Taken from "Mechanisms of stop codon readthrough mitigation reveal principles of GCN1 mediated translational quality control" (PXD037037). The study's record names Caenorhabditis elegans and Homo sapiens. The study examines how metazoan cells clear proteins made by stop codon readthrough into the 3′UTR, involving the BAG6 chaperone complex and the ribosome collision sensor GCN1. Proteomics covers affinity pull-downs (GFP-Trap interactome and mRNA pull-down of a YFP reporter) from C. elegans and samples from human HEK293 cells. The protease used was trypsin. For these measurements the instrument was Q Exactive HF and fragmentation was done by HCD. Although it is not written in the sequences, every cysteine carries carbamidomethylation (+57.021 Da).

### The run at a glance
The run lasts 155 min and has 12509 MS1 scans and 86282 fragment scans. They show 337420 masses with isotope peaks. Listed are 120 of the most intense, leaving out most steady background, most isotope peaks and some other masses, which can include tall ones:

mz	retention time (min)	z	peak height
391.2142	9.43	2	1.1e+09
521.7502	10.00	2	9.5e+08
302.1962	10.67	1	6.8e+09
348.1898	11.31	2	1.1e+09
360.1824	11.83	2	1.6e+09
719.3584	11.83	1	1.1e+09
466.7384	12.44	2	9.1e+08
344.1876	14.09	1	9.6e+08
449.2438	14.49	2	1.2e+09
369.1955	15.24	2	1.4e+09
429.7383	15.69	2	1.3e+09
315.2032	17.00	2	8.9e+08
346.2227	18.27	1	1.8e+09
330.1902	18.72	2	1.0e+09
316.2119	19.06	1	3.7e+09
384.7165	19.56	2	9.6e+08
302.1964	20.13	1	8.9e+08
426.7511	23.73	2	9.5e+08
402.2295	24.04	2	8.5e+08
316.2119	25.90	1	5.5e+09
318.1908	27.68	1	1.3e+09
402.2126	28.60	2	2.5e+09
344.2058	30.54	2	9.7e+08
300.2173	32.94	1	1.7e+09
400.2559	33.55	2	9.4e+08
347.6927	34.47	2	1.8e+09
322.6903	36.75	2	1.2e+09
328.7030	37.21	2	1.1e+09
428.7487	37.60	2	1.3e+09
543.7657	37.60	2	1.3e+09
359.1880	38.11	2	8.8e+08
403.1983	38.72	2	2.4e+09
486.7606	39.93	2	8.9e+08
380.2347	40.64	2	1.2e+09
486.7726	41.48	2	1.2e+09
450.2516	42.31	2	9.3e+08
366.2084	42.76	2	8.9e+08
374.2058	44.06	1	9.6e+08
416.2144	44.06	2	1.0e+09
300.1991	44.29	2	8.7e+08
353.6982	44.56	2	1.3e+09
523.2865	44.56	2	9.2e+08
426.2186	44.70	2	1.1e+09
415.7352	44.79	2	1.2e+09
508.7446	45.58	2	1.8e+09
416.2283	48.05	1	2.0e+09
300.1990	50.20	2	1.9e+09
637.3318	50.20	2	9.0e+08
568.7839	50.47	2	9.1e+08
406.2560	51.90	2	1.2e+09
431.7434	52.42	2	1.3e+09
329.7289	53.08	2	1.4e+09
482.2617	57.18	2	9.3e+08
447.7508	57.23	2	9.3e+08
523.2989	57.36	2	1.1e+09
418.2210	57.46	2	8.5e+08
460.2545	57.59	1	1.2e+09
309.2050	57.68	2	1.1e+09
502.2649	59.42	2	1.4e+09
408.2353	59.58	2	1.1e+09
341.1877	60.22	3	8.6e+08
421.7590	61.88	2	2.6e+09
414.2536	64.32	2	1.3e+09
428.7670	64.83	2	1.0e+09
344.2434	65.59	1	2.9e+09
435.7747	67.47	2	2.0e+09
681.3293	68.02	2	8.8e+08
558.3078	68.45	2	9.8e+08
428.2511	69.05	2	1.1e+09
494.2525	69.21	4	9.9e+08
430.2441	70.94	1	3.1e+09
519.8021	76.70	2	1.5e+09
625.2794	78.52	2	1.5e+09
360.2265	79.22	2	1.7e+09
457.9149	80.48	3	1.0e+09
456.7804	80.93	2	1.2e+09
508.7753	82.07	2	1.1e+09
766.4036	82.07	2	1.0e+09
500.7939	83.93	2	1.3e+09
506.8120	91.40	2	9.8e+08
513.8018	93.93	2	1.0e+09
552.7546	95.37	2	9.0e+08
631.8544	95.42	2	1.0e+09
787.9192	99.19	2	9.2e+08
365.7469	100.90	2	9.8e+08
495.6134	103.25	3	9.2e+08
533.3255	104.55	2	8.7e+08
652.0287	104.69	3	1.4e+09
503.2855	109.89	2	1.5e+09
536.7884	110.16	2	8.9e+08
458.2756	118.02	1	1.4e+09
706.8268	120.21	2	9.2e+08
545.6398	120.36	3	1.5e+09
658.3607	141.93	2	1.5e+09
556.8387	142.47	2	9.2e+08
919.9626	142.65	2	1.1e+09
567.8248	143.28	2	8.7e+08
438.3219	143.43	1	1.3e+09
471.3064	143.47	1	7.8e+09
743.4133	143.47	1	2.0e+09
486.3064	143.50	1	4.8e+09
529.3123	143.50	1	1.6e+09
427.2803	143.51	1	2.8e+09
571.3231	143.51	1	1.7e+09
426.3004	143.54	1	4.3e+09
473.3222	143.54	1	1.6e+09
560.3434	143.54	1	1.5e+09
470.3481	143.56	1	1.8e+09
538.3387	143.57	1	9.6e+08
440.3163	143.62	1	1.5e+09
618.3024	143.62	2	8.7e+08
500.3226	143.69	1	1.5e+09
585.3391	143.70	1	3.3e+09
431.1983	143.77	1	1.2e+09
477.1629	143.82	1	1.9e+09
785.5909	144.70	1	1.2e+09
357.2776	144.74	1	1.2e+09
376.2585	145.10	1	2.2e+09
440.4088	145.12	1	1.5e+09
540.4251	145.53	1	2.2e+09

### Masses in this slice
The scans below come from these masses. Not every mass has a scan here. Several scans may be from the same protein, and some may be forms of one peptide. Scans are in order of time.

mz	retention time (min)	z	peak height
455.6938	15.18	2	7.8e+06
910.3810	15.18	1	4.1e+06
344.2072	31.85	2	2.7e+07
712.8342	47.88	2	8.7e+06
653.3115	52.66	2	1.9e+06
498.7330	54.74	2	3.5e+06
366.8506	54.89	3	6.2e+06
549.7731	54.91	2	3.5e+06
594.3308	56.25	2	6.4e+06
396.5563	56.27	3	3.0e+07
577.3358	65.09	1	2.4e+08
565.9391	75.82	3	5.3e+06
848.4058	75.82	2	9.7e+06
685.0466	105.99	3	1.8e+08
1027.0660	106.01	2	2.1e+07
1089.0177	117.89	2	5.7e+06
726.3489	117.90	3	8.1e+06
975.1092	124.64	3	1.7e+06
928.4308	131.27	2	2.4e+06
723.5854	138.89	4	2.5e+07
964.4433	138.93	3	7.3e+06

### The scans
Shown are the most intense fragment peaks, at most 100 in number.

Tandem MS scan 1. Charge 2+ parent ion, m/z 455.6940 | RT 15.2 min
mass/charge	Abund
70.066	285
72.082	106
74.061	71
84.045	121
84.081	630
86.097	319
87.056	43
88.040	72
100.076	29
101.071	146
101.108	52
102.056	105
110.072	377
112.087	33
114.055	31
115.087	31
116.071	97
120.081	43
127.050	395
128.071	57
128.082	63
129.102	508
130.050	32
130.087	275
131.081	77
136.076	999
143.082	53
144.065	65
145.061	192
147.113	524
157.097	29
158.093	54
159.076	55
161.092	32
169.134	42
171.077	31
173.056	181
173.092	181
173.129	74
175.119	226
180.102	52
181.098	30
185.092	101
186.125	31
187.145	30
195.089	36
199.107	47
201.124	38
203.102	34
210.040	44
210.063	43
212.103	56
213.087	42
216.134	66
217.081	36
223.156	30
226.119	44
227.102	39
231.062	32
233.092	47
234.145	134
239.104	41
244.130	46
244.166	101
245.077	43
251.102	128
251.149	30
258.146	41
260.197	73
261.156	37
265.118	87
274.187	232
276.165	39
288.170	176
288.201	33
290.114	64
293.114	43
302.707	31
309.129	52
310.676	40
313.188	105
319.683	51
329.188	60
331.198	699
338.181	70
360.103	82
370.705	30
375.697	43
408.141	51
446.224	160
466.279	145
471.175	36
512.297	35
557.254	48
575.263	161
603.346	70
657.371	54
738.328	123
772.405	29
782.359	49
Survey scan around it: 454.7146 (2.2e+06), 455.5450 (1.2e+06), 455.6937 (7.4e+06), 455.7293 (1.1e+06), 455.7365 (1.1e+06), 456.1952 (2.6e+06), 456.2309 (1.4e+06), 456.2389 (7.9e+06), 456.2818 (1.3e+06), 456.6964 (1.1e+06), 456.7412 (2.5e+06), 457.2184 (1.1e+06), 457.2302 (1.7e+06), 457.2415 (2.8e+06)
Leading candidate: GDYEDPSK
Confidence: 0.98
From: Arrestin C-terminal-like domain-containing protein (arrd-25, Q17624)
Fragment assignments:
147.113,y1 +K
234.145,y2 +S
331.198,y3 +P
446.224,y4 +D
575.263,y5 +E
738.328,y6 +Y
173.056,b2 +GD
129.102,y1-18
130.087,y1-17
216.134,y2-18
313.188,y3-18
557.254,y5-18
145.061,a2
408.141,DYE internal
70.066,imm. P
84.045,imm. E-18
84.081,imm. K-17
88.040,imm. D
101.108,imm. K
102.056,imm. E
136.076,imm. Y

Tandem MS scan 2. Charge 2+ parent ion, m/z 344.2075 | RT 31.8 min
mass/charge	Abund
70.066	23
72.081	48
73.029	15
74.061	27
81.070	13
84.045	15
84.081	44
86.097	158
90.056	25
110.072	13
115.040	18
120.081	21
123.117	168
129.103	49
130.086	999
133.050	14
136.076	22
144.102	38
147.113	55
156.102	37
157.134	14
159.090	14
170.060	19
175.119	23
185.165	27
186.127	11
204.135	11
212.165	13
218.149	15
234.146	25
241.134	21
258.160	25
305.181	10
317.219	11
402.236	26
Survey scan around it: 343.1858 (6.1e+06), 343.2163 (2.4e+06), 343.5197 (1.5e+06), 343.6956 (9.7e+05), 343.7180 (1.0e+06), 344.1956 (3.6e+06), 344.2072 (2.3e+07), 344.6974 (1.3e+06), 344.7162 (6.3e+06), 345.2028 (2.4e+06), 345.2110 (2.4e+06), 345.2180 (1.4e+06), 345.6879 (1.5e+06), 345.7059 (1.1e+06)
Leading candidate: no reliable match

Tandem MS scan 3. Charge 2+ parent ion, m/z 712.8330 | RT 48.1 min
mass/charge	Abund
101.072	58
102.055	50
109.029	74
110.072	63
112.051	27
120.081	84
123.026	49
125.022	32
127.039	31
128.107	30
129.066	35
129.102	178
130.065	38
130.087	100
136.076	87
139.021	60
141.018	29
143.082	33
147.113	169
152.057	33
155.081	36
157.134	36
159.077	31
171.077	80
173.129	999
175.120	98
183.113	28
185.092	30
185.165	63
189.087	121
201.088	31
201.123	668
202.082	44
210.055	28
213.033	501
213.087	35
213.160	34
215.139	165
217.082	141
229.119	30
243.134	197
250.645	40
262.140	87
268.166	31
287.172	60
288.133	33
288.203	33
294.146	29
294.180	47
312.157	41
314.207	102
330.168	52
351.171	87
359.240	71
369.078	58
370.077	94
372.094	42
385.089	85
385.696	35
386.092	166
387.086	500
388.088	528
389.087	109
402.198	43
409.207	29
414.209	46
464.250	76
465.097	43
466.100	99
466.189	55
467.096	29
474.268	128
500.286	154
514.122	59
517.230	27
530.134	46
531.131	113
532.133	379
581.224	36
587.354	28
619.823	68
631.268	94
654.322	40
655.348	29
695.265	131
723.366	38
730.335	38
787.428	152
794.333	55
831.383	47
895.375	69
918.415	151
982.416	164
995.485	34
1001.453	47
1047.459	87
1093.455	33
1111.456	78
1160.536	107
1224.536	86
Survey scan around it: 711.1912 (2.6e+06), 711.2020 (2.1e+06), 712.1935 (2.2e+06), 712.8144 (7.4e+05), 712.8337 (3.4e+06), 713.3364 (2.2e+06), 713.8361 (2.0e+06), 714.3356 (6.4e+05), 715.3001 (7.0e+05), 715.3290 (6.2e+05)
Leading candidate: TVLESTVNDDGM[Oxidation]K
Confidence: 0.99
From: Arrestin C-terminal-like domain-containing protein (arrd-25, Q17624)
Fragment assignments:
147.113,y1 +K
294.146,y2 +M[Oxidation]
351.171,y3 +G
581.224,y5 +DD
695.265,y6 +N
794.333,y7 +V
895.375,y8 +T
982.416,y9 +S
1111.456,y10 +E
1224.536,y11 +L
201.123,b2 +TV
314.207,b3 +L
129.102,y1-18
130.087,y1-17
287.172,y3-64
402.198,y4-64
631.268,y6-64
730.335,y7-64
831.383,y8-64
918.415,y9-64
1047.459,y10-64
1093.455,y10-18
1160.536,y11-64
183.113,b2-18
173.129,a2
312.157,LES-18 internal
330.168,LES internal
102.055,imm. E

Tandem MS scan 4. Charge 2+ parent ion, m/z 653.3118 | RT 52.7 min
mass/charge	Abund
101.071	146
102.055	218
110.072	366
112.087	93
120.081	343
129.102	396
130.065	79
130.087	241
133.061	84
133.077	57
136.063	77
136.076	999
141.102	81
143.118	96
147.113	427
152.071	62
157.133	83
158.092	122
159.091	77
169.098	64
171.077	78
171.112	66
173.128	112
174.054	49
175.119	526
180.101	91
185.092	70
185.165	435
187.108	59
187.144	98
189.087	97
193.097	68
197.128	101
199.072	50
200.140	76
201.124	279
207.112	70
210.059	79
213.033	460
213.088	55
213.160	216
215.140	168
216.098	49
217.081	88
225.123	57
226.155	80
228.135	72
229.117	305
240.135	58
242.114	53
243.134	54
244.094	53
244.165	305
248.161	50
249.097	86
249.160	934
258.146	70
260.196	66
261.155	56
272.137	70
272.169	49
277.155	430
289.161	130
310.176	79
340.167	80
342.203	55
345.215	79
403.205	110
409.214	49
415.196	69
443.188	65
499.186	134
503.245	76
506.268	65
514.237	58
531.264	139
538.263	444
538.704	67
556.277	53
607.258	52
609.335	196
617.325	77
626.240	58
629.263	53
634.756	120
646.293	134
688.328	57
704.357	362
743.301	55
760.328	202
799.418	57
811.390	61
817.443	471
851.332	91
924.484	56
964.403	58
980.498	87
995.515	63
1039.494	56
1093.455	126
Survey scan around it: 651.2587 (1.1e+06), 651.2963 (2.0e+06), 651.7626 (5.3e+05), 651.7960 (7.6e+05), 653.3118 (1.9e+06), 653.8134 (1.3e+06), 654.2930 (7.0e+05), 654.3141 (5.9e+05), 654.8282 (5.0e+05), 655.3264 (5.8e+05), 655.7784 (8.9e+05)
Leading candidate: LVEIEDEDESK
Confidence: 0.90
From: DNA/RNA-binding domain-containing protein (smg-7, G5EF47)
Fragment assignments:
147.113,y1 +K
607.258,y5
851.332,y7 +ED
964.403,y8 +I
1093.455,y9 +E
213.160,b2 +LV
342.203,b3 +E
129.102,y1-18
130.087,y1-17
185.165,a2
102.055,imm. E

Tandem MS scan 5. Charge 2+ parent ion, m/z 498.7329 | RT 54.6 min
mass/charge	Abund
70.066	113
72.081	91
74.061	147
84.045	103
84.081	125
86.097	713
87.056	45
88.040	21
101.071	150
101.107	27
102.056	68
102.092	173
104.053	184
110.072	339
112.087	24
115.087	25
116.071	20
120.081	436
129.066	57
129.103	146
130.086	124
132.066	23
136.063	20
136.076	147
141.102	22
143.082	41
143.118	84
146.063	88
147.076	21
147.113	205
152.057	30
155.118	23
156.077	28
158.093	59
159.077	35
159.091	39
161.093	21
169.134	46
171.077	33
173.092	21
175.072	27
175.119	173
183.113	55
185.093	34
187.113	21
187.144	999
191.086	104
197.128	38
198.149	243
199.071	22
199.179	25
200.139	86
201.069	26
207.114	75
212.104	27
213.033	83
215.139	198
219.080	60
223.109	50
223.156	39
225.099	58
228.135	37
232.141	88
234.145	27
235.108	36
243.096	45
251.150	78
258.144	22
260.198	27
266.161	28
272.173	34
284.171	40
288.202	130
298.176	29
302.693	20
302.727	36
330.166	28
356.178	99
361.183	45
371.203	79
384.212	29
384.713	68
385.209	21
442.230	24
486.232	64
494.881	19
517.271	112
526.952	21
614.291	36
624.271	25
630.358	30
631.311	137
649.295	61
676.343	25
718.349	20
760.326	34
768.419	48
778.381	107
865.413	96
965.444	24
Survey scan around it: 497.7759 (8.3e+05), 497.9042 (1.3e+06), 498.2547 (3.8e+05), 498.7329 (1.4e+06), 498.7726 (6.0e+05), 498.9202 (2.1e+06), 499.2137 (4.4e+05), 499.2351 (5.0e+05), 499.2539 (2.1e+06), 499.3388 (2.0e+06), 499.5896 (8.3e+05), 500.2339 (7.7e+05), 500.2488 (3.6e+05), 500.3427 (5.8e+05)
Leading candidate: MSFNGVEGR
Confidence: 0.99
From: Fatty acid-binding protein homolog 1 (lbp-1, Q20223)
Fragment assignments:
175.119,y1 +R
232.141,y2 +G
361.183,y3 +E
517.271,y5 +GV
631.311,y6 +N
778.381,y7 +F
865.413,y8 +S
219.080,b2 +MS
158.093,y1-17
614.291,y6-17
201.069,b2-18
191.086,a2
72.081,imm. V
84.045,imm. E-18
87.056,imm. N
102.056,imm. E
104.053,imm. M
112.087,imm. R-17
120.081,imm. F

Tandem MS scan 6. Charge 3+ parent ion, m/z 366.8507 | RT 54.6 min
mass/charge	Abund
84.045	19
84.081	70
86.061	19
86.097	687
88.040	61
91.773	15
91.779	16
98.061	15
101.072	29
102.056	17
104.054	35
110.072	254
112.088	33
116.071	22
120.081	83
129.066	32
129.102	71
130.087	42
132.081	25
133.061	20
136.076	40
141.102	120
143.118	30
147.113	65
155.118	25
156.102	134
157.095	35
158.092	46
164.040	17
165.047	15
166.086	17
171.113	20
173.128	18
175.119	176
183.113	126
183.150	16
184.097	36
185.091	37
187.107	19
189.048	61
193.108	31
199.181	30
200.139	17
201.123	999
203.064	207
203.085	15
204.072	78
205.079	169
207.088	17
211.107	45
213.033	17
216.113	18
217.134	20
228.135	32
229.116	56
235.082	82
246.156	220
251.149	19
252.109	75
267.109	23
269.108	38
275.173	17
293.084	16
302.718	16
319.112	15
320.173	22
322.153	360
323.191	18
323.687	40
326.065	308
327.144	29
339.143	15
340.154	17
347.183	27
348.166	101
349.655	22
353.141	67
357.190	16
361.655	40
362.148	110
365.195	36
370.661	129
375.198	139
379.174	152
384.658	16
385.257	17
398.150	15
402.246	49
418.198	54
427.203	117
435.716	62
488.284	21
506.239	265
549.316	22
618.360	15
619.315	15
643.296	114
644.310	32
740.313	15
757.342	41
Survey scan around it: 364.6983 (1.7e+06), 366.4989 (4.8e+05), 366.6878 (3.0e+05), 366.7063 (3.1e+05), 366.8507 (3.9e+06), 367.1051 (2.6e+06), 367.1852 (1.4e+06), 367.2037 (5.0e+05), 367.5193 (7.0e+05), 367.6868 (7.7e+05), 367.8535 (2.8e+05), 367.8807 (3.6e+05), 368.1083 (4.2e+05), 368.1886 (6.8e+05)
Leading candidate: DILNHMEAR
Confidence: 0.99
From: Arrestin C-terminal-like domain-containing protein (arrd-25, Q17624)
Fragment assignments:
175.119,y1 +R
246.156,y2 +A
375.198,y3 +E
506.239,y4 +M
643.296,y5 +H
322.153,y5(2+)
757.342,y6 +N
379.174,y6(2+)
435.716,y7(2+) +L
229.116,b2 +DI
158.092,y1-17
357.190,y3-18
740.313,y6-17
370.661,y6-17(2+)
211.107,b2-18
88.040,a1
201.123,a2
200.139,LN-28 internal
228.135,LN internal
252.109,NH internal
269.108,HM internal
365.195,LNH internal
398.150,HME internal
84.045,imm. E-18
86.097,imm. L/I
102.056,imm. E
104.054,imm. M
110.072,imm. H
112.088,imm. R-17

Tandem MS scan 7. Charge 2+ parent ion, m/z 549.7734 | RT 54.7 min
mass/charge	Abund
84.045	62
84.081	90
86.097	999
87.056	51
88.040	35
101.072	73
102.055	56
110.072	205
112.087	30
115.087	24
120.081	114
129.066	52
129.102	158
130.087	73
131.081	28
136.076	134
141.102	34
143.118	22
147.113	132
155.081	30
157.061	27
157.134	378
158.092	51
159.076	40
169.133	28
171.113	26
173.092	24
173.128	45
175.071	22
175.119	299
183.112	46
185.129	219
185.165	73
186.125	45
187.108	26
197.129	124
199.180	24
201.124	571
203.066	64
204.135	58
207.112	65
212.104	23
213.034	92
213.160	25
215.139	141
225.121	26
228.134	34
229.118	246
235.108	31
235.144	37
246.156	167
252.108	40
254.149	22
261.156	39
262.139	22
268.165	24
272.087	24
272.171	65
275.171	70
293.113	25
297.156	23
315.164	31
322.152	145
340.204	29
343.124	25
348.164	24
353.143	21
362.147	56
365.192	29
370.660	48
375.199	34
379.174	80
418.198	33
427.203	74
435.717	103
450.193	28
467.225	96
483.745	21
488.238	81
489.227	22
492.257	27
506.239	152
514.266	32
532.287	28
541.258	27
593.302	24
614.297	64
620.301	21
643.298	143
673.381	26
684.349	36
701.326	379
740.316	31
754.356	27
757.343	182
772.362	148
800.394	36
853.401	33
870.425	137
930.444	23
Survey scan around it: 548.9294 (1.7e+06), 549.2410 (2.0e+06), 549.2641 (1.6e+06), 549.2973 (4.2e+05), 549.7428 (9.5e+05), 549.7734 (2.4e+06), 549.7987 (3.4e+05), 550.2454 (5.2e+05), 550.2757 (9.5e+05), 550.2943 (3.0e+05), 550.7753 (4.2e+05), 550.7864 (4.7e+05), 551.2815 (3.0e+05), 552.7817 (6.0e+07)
The same neutral mass as scan 6, in a different charge state and at about the same time. Shared peaks include that scan's y2, y3, y4, y5, y5(2+), y6, y6(2+) and y7(2+).
Leading candidate: DILNHMEAR
Confidence: 0.99
From: Arrestin C-terminal-like domain-containing protein (arrd-25, Q17624)
Fragment assignments:
175.119,y1 +R
246.156,y2 +A
375.199,y3 +E
506.239,y4 +M
643.298,y5 +H
322.152,y5(2+)
757.343,y6 +N
379.174,y6(2+)
870.425,y7 +L
435.717,y7(2+)
492.257,y8(2+) +I
229.118,b2 +DI
593.302,b5 +LNH
297.156,b5(2+)
158.092,y1-17
740.316,y6-17
370.660,y6-17(2+)
483.745,y8-17(2+)
88.040,a1
201.124,a2
541.258,parent-17(2+)
228.134,LN internal
252.108,NH internal
365.192,LNH internal
84.045,imm. E-18
86.097,imm. L/I
87.056,imm. N
102.055,imm. E
110.072,imm. H
112.087,imm. R-17

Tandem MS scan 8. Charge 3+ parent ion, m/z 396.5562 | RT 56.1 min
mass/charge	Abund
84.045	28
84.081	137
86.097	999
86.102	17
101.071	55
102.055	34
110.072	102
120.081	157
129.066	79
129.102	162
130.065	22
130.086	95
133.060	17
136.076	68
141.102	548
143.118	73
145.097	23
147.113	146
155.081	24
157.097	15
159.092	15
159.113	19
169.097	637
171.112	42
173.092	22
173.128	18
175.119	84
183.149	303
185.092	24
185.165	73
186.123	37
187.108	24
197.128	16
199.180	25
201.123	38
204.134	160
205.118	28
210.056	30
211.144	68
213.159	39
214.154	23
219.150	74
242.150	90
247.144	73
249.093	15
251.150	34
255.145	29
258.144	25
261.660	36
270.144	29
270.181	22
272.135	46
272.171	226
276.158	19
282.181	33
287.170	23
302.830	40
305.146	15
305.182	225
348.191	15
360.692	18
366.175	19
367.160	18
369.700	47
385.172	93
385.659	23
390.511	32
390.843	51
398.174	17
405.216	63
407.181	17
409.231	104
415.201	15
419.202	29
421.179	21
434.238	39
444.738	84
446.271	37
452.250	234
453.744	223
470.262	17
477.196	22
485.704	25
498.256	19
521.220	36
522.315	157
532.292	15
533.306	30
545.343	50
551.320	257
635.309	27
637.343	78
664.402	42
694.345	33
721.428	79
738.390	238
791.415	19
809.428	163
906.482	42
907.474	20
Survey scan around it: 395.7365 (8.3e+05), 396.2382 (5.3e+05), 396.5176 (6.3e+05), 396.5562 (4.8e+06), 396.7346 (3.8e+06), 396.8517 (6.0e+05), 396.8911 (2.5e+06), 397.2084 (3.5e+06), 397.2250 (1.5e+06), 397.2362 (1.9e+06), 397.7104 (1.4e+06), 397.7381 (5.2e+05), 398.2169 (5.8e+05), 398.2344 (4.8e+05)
Leading candidate: APIPATDLHPR
Confidence: 0.99
From: RNAi-Induced Longevity (ril-1, O17694)
Fragment assignments:
175.119,y1 +R
272.171,y2 +P
409.231,y3 +H
205.118,y3(2+)
522.315,y4 +L
261.660,y4(2+)
637.343,y5 +D
738.390,y6 +T
369.700,y6(2+)
809.428,y7 +A
405.216,y7(2+)
906.482,y8 +P
453.744,y8(2+)
302.830,y8(3+)
169.097,b2 +AP
282.181,b3 +I
551.320,b6 +PAT
255.145,y2-17
360.692,y6-18(2+)
791.415,y7-18
444.738,y8-18(2+)
533.306,b6-18
141.102,a2
145.097,AT-28 internal
155.081,AT-18 internal
173.092,AT internal
183.149,PI-28 internal
211.144,PI internal
251.150,LH internal
270.144,PAT internal
366.175,DLH internal
385.172,PATD internal
498.256,PATDL internal
86.097,imm. L/I
110.072,imm. H

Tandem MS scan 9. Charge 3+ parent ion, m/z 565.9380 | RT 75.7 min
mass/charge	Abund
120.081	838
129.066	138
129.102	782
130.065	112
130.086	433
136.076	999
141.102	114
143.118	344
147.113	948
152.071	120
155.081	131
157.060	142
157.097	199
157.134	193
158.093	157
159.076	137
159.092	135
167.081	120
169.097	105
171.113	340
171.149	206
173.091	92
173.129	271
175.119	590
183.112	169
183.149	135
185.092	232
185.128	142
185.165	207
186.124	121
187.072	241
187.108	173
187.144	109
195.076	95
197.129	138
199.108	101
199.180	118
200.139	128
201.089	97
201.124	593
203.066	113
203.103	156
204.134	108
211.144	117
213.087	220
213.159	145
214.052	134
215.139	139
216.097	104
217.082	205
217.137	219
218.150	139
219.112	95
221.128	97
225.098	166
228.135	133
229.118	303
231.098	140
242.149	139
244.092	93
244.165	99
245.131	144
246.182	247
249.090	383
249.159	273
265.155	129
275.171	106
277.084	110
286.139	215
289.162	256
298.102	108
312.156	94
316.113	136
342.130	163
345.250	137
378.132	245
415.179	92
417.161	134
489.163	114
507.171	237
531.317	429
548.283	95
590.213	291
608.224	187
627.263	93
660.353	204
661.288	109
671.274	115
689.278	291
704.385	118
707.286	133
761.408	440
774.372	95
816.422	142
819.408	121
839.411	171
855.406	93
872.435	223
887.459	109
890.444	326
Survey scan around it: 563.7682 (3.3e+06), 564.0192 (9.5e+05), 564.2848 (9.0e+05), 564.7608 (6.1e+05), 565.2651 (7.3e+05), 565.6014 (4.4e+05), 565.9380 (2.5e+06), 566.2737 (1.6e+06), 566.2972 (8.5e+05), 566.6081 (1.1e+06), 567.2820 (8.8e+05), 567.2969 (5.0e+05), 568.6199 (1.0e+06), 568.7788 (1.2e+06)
Leading candidate: TM[Oxidation]EETVVETEGEVVK
Confidence: 0.99
From: Arrestin C-terminal-like domain-containing protein (arrd-25, Q17624)
Fragment assignments:
147.113,y1 +K
246.182,y2 +V
345.250,y3 +V
173.129,y3(2+)
531.317,y5 +GE
660.353,y6 +E
761.408,y7 +T
890.444,y8 +E
249.090,b2 +TM[Oxidation]
378.132,b3 +E
507.171,b4 +E
608.224,b5 +T
707.286,b6 +V
129.102,y1-18
130.086,y1-17
872.435,y8-18
185.092,b2-64
489.163,b4-18
590.213,b5-18
689.278,b6-18
286.139,GEV internal
298.102,EGE-18 internal
316.113,EGE internal
417.161,ETEG internal

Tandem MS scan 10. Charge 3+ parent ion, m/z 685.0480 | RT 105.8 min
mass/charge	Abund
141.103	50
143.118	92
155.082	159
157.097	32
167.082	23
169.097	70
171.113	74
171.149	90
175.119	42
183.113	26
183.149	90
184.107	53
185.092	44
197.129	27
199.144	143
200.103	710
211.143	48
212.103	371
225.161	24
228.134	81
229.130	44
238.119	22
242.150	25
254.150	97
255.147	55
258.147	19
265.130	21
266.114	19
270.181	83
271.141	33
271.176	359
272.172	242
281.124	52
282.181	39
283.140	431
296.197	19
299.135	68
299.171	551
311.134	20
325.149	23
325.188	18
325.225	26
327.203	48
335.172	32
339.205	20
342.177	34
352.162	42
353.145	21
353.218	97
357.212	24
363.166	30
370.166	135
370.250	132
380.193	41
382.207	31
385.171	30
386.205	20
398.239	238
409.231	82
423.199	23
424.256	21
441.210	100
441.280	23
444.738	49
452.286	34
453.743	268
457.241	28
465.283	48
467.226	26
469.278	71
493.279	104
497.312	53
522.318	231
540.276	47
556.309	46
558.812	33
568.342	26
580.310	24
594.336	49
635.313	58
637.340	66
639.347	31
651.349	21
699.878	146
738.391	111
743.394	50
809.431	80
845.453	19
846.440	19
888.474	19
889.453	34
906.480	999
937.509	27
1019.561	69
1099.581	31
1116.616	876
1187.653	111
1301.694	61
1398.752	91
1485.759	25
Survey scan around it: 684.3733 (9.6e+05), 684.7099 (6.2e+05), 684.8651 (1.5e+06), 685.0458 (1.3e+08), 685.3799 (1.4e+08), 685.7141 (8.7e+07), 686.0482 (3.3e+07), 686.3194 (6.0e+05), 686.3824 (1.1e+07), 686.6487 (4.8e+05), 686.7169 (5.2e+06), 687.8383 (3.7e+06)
Compared with scan 8, this peptide measures about 865.48 Da heavier. Shared peaks include that scan's y2, y3, y4, y5, y6, y7, y8 and y8(2+).
Leading candidate: GAAVVVASPNAPIPATDLHPR
Confidence: 0.99
From: RNAi-Induced Longevity (ril-1, O17694)
Fragment assignments:
175.119,y1 +R
272.172,y2 +P
409.231,y3 +H
522.318,y4 +L
637.340,y5 +D
738.391,y6 +T
809.431,y7 +A
906.480,y8 +P
453.743,y8(2+)
1019.561,y9 +I
1116.616,y10 +P
558.812,y10(2+)
1187.653,y11 +A
594.336,y11(2+)
1301.694,y12 +N
651.349,y12(2+)
1398.752,y13 +P
699.878,y13(2+)
743.394,y14(2+) +S
200.103,b3 +GAA
299.171,b4 +V
398.239,b5 +V
497.312,b6 +V
568.342,b7 +A
937.509,b11
255.147,y2-17
888.474,y8-18
889.453,y8-17
444.738,y8-18(2+)
1099.581,y10-17
271.176,a4
141.103,AP-28 internal
143.118,AV-28 internal
157.097,SP-28 internal
167.082,SP-18 internal
169.097,AP internal
171.113,AV internal
171.149,VV-28 internal
183.149,PI-28 internal
184.107,PN-28 internal
185.092,SP internal
199.144,VV internal
211.143,PI internal
212.103,PN internal
242.150,AAV internal
258.147,VAS internal
270.181,AVV internal
281.124,SPN-18 internal
282.181,API internal
283.140,PNA internal
299.135,SPN internal
357.212,VVAS internal
380.193,PNAP internal
385.171,PATD internal
467.226,TDLH internal
493.279,PNAPI internal
635.313,PATDLH internal

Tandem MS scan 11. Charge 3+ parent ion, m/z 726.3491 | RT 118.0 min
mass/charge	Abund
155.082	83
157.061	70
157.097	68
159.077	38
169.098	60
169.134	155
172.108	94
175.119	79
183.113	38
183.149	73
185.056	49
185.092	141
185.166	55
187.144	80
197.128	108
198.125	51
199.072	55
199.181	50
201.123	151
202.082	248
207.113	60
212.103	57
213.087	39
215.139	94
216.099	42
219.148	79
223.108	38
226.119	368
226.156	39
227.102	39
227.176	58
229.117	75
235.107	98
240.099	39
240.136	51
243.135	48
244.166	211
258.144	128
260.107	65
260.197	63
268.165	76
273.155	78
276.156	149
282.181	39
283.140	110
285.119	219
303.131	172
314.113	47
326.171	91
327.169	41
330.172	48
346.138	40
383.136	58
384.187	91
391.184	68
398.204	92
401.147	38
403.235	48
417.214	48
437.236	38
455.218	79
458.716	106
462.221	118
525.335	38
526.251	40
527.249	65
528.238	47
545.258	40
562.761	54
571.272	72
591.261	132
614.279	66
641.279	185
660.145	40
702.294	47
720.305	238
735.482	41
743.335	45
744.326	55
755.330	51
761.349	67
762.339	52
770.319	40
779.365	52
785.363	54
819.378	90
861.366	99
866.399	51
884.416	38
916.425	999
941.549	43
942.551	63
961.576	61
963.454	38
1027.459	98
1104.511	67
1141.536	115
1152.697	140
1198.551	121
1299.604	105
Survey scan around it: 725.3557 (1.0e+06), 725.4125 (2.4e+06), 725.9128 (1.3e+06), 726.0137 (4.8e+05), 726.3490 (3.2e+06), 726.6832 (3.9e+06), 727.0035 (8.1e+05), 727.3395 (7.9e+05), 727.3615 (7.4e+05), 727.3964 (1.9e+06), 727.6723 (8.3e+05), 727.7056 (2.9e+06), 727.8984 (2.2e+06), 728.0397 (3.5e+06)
Leading candidate: SNTLESFVTGPQPVEEADEK
Confidence: 0.99
From: Arrestin C-terminal-like domain-containing protein (arrd-25, Q17624)
Fragment assignments:
276.156,y2 +EK
391.184,y3 +D
462.221,y4 +A
591.261,y5 +E
720.305,y6 +E
819.378,y7 +V
916.425,y8 +P
458.716,y8(2+)
1141.536,y10 +PQ
571.272,y10(2+)
1198.551,y11 +G
1299.604,y12 +T
202.082,b2 +SN
303.131,b3 +T
545.258,b5 +LE
779.365,b7 +SF
258.144,y2-18
702.294,y6-18
1027.459,y9-17
562.761,y10-17(2+)
185.056,b2-17
285.119,b3-18
398.204,b4-18
527.249,b5-18
528.238,b5-17
614.279,b6-18
761.349,b7-18
762.339,b7-17
155.082,GP internal
159.077,TG internal
169.134,PV-28 internal
183.113,VT-18 internal
187.144,TL-28 internal
197.128,PV internal
198.125,PQ-28 internal
201.123,VT internal
207.113,SF-28 internal
215.139,TL internal
216.099,NT internal
226.119,PQ internal
229.117,VE internal
235.107,SF internal
243.135,LE internal
283.140,GPQ internal
326.171,PVE internal
384.187,TGPQ internal
526.251,PVEEA internal
641.279,PVEEAD internal

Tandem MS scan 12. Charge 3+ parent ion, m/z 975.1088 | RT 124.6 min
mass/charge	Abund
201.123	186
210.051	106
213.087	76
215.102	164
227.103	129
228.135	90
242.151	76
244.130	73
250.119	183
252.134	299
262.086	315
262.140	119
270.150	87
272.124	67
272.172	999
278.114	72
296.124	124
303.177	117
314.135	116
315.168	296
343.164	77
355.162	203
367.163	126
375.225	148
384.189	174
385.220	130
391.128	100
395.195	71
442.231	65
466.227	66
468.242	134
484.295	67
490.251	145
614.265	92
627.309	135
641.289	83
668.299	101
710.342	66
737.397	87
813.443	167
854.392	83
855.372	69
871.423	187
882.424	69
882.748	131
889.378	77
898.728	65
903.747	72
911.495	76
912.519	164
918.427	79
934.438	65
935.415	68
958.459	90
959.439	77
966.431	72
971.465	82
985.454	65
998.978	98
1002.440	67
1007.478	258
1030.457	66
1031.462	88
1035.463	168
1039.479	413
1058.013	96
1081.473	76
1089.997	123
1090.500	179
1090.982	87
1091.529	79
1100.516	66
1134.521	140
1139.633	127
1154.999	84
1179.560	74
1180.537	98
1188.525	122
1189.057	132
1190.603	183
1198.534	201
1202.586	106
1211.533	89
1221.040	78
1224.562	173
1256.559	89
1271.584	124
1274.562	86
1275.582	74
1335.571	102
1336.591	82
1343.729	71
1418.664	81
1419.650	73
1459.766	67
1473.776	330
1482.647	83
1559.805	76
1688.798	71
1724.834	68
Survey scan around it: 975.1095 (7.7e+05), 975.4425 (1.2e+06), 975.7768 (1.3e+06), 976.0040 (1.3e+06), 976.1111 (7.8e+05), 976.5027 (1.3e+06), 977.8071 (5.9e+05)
Leading candidate: VDPTANM[Oxidation]TPEQLQFHYFNM[Oxidation]HDLDK
Confidence: 0.90
From: EF-hand domain-containing protein (CELE_F55A11.1, Q20796)
Fragment assignments:
262.140,y2 +DK
375.225,y3 +L
490.251,y4 +D
627.309,y5 +H
1035.463,y8 +FNM[Oxidation]
1198.534,y9 +Y
1335.571,y10 +H
668.299,y10(2+)
1482.647,y11 +F
1039.479,y16(2+)
1089.997,y17(2+) +T
903.747,y22(3+)
215.102,b2 +VD
244.130,y2-18
971.465,y8-64
1134.521,y9-64
1271.584,y10-64
1007.478,y16-64(2+)
1030.457,y16-18(2+)
1081.473,y17-17(2+)
1154.999,y18-17(2+)
1211.533,y19-18(2+)
395.195,b4-18
466.227,b5-18
854.392,b15-18(2+)
296.124,DPT-18 internal
314.135,DPT internal
355.162,PEQ internal
384.189,PTAN internal
468.242,PEQL internal
1090.500,y17(2+) M+1

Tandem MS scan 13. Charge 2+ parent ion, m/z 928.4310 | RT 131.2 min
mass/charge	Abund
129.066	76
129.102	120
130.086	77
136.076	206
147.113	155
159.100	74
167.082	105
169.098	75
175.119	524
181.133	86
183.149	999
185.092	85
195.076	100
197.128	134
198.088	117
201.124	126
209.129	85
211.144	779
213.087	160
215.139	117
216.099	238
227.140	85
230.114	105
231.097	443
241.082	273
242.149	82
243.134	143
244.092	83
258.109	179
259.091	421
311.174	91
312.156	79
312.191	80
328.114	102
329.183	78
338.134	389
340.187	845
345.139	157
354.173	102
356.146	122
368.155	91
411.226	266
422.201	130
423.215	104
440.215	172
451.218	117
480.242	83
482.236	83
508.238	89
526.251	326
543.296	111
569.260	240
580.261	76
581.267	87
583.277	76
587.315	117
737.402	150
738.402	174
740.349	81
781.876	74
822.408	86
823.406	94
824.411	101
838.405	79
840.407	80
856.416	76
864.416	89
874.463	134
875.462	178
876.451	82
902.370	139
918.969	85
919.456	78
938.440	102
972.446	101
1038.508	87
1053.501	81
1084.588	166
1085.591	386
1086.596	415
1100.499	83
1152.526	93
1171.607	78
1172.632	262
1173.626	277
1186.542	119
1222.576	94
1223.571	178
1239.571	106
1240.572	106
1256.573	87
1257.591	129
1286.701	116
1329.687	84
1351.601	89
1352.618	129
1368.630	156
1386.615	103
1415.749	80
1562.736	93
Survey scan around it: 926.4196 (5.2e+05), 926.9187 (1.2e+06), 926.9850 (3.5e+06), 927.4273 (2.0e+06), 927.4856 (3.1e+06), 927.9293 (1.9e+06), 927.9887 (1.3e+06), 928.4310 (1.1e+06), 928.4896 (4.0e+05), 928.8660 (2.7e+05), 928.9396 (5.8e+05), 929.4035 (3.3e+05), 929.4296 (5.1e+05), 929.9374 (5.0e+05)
Leading candidate: unassigned

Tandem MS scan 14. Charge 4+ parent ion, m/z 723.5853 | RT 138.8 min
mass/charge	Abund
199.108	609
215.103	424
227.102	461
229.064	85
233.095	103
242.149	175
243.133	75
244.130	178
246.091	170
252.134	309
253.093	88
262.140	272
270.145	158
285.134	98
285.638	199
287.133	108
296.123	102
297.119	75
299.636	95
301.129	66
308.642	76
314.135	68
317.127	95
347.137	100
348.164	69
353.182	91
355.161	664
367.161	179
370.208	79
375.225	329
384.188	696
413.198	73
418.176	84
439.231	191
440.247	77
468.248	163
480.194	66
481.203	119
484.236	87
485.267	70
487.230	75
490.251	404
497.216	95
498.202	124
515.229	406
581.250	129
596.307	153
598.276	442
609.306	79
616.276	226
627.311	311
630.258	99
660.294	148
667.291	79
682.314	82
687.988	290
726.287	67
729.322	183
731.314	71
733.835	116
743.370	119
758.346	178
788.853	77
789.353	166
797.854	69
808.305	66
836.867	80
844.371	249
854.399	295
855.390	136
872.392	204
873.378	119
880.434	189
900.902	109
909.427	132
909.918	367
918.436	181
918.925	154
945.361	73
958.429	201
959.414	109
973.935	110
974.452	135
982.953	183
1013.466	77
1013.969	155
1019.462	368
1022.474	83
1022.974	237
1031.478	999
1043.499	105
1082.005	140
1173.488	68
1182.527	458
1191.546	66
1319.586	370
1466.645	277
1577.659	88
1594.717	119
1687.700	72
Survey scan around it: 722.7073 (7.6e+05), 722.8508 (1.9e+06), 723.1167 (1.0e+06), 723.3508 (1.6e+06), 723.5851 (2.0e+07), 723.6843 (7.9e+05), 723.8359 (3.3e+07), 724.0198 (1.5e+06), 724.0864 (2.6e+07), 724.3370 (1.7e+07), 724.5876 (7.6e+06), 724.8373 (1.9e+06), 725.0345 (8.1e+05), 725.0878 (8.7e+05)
Against scan 12, the neutral mass is about 31.99 Da lighter. The peaks in common include scan 12's b2, y2, y3, y4 and y5.
Leading candidate: VDPTANMTPEQLQFHYFNMHDLDK
Confidence: 0.99
From: EF-hand domain-containing protein (CELE_F55A11.1, Q20796)
Fragment assignments:
262.140,y2 +DK
375.225,y3 +L
490.251,y4 +D
627.311,y5 +H
758.346,y6 +M
872.392,y7 +N
1019.462,y8 +F
1182.527,y9 +Y
1319.586,y10 +H
660.294,y10(2+)
1466.645,y11 +F
733.835,y11(2+)
1594.717,y12 +Q
797.854,y12(2+)
854.399,y13(2+) +L
918.436,y14(2+) +Q
982.953,y15(2+) +E
1031.478,y16(2+) +P
687.988,y16(3+)
1082.005,y17(2+) +T
215.103,b2 +VD
413.198,b4 +PT
484.236,b5 +A
598.276,b6 +N
729.322,b7 +M
855.390,b15(2+)
244.130,y2-18
609.306,y5-18
788.853,y12-18(2+)
789.353,y12-17(2+)
909.918,y14-17(2+)
973.935,y15-18(2+)
974.452,y15-17(2+)
1022.474,y16-18(2+)
1022.974,y16-17(2+)
581.250,b6-17
909.427,b9-18
199.108,PT internal
227.102,PE internal
233.095,MT internal
242.149,QL internal
246.091,NM internal
252.134,PTA-18 internal
253.093,HD internal
270.145,PTA internal
285.134,FH internal
287.133,TAN internal
296.123,DPT-18 internal
301.129,HY internal
314.135,DPT internal
317.127,ANM internal
347.137,NMT internal
355.161,PEQ internal
370.208,QLQ internal
384.188,PTAN internal
418.176,TANM internal
468.248,PEQL internal
481.203,HDLD internal
497.216,MHDL internal
515.229,PTANM internal
596.307,PEQLQ internal
616.276,PTANMT internal
743.370,PEQLQF internal

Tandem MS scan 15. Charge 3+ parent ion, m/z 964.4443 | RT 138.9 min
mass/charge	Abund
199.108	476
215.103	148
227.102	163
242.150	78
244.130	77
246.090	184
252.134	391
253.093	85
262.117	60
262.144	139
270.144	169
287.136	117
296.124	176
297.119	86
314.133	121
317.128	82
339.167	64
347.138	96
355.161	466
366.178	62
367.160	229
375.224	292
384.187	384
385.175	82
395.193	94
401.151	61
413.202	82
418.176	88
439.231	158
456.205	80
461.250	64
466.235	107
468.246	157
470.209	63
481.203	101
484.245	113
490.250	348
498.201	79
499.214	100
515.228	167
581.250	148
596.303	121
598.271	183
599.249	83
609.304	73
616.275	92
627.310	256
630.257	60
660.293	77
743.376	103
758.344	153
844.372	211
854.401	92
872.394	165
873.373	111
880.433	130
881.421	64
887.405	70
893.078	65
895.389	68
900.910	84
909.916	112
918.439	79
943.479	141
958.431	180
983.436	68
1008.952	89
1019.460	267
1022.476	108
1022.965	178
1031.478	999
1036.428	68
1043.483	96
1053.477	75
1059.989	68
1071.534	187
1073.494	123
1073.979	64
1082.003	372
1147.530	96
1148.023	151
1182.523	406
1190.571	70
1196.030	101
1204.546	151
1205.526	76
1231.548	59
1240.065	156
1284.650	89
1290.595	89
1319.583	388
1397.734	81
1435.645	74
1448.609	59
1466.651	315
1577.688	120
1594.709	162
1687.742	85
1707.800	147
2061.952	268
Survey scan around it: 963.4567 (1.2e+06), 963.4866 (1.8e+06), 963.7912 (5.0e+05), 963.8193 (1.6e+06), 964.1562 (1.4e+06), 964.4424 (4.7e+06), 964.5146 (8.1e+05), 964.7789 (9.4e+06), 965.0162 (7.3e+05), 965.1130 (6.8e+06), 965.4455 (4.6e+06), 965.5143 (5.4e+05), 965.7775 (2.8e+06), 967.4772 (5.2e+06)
The same neutral mass as scan 14, at another charge and at about the same time. The peaks in common include that scan's y10, y10(2+), y11, y12, y13(2+), y14(2+), y16(2+) and y17(2+).
Leading candidate: VDPTANMTPEQLQFHYFNMHDLDK
Confidence: 0.99
From: EF-hand domain-containing protein (CELE_F55A11.1, Q20796)
Fragment assignments:
375.224,y3 +LDK
490.250,y4 +D
627.310,y5 +H
758.344,y6 +M
872.394,y7 +N
1019.460,y8 +F
1182.523,y9 +Y
1319.583,y10 +H
660.293,y10(2+)
1466.651,y11 +F
1594.709,y12 +Q
1707.800,y13 +L
854.401,y13(2+)
918.439,y14(2+) +Q
2061.952,y16 +PE
1031.478,y16(2+)
1082.003,y17(2+) +T
1147.530,y18(2+) +M
1204.546,y19(2+) +N
1240.065,y20(2+) +A
1290.595,y21(2+) +T
893.078,y22(3+) +P
215.103,b2 +VD
413.202,b4 +PT
484.245,b5 +A
244.130,y2-18
609.304,y5-18
1577.688,y12-17
909.916,y14-17(2+)
1022.476,y16-18(2+)
1022.965,y16-17(2+)
1073.494,y17-17(2+)
1196.030,y19-17(2+)
1231.548,y20-17(2+)
395.193,b4-18
466.235,b5-18
581.250,b6-17
958.431,parent-18(3+)
199.108,PT internal
227.102,PE internal
242.150,QL internal
246.090,NM internal
252.134,PTA-18 internal
253.093,HD internal
262.117,FN internal
270.144,PTA internal
287.136,TAN internal
296.124,DPT-18 internal
314.133,DPT internal
317.128,ANM internal
347.138,NMT internal
355.161,PEQ internal
366.178,HDL internal
384.187,PTAN internal
385.175,DPTA internal
418.176,TANM internal
468.246,PEQL internal
481.203,HDLD internal
515.228,PTANM internal
596.303,PEQLQ internal
616.275,PTANMT internal
743.376,PEQLQF internal
1148.023,y18(2+) M+1

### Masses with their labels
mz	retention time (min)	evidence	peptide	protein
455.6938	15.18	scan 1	GDYEDPSK	arrd-25
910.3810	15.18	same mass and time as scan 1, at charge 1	GDYEDPSK	arrd-25
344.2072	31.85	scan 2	not assigned	-
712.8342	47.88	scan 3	TVLESTVNDDGM[Oxidation]K	arrd-25
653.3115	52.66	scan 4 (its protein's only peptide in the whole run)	LVEIEDEDESK	smg-7 (rests on one peptide)
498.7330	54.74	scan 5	MSFNGVEGR	lbp-1
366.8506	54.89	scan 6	DILNHMEAR	arrd-25
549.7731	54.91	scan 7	DILNHMEAR	arrd-25
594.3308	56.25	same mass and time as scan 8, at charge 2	APIPATDLHPR	ril-1
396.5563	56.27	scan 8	APIPATDLHPR	ril-1
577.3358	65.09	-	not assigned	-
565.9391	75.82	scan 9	TM[Oxidation]EETVVETEGEVVK	arrd-25
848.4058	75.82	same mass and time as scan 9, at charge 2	TM[Oxidation]EETVVETEGEVVK	arrd-25
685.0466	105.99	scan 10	GAAVVVASPNAPIPATDLHPR	ril-1
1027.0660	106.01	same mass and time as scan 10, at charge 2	GAAVVVASPNAPIPATDLHPR	ril-1
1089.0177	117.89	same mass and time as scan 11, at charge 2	SNTLESFVTGPQPVEEADEK	arrd-25
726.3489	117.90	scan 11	SNTLESFVTGPQPVEEADEK	arrd-25
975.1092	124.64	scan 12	VDPTANM[Oxidation]TPEQLQFHYFNM[Oxidation]HDLDK	EF-hand domain-containing protein (Q20796)
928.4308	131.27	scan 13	not assigned	-
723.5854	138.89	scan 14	VDPTANMTPEQLQFHYFNMHDLDK	EF-hand domain-containing protein (Q20796)
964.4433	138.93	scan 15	VDPTANMTPEQLQFHYFNMHDLDK	EF-hand domain-containing protein (Q20796)

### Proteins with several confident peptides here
- Scans 1, 3, 6, 7, 9 and 11: 5 peptides of Arrestin C-terminal-like domain-containing protein (arrd-25, Q17624). These scans cover residues 210-218, 278-285, 344-363 and 431-458 of its 584 residues.
- Scans 8 and 10: 2 peptides of RNAi-Induced Longevity (ril-1, O17694). These scans cover residues 19-39 of its 139 residues.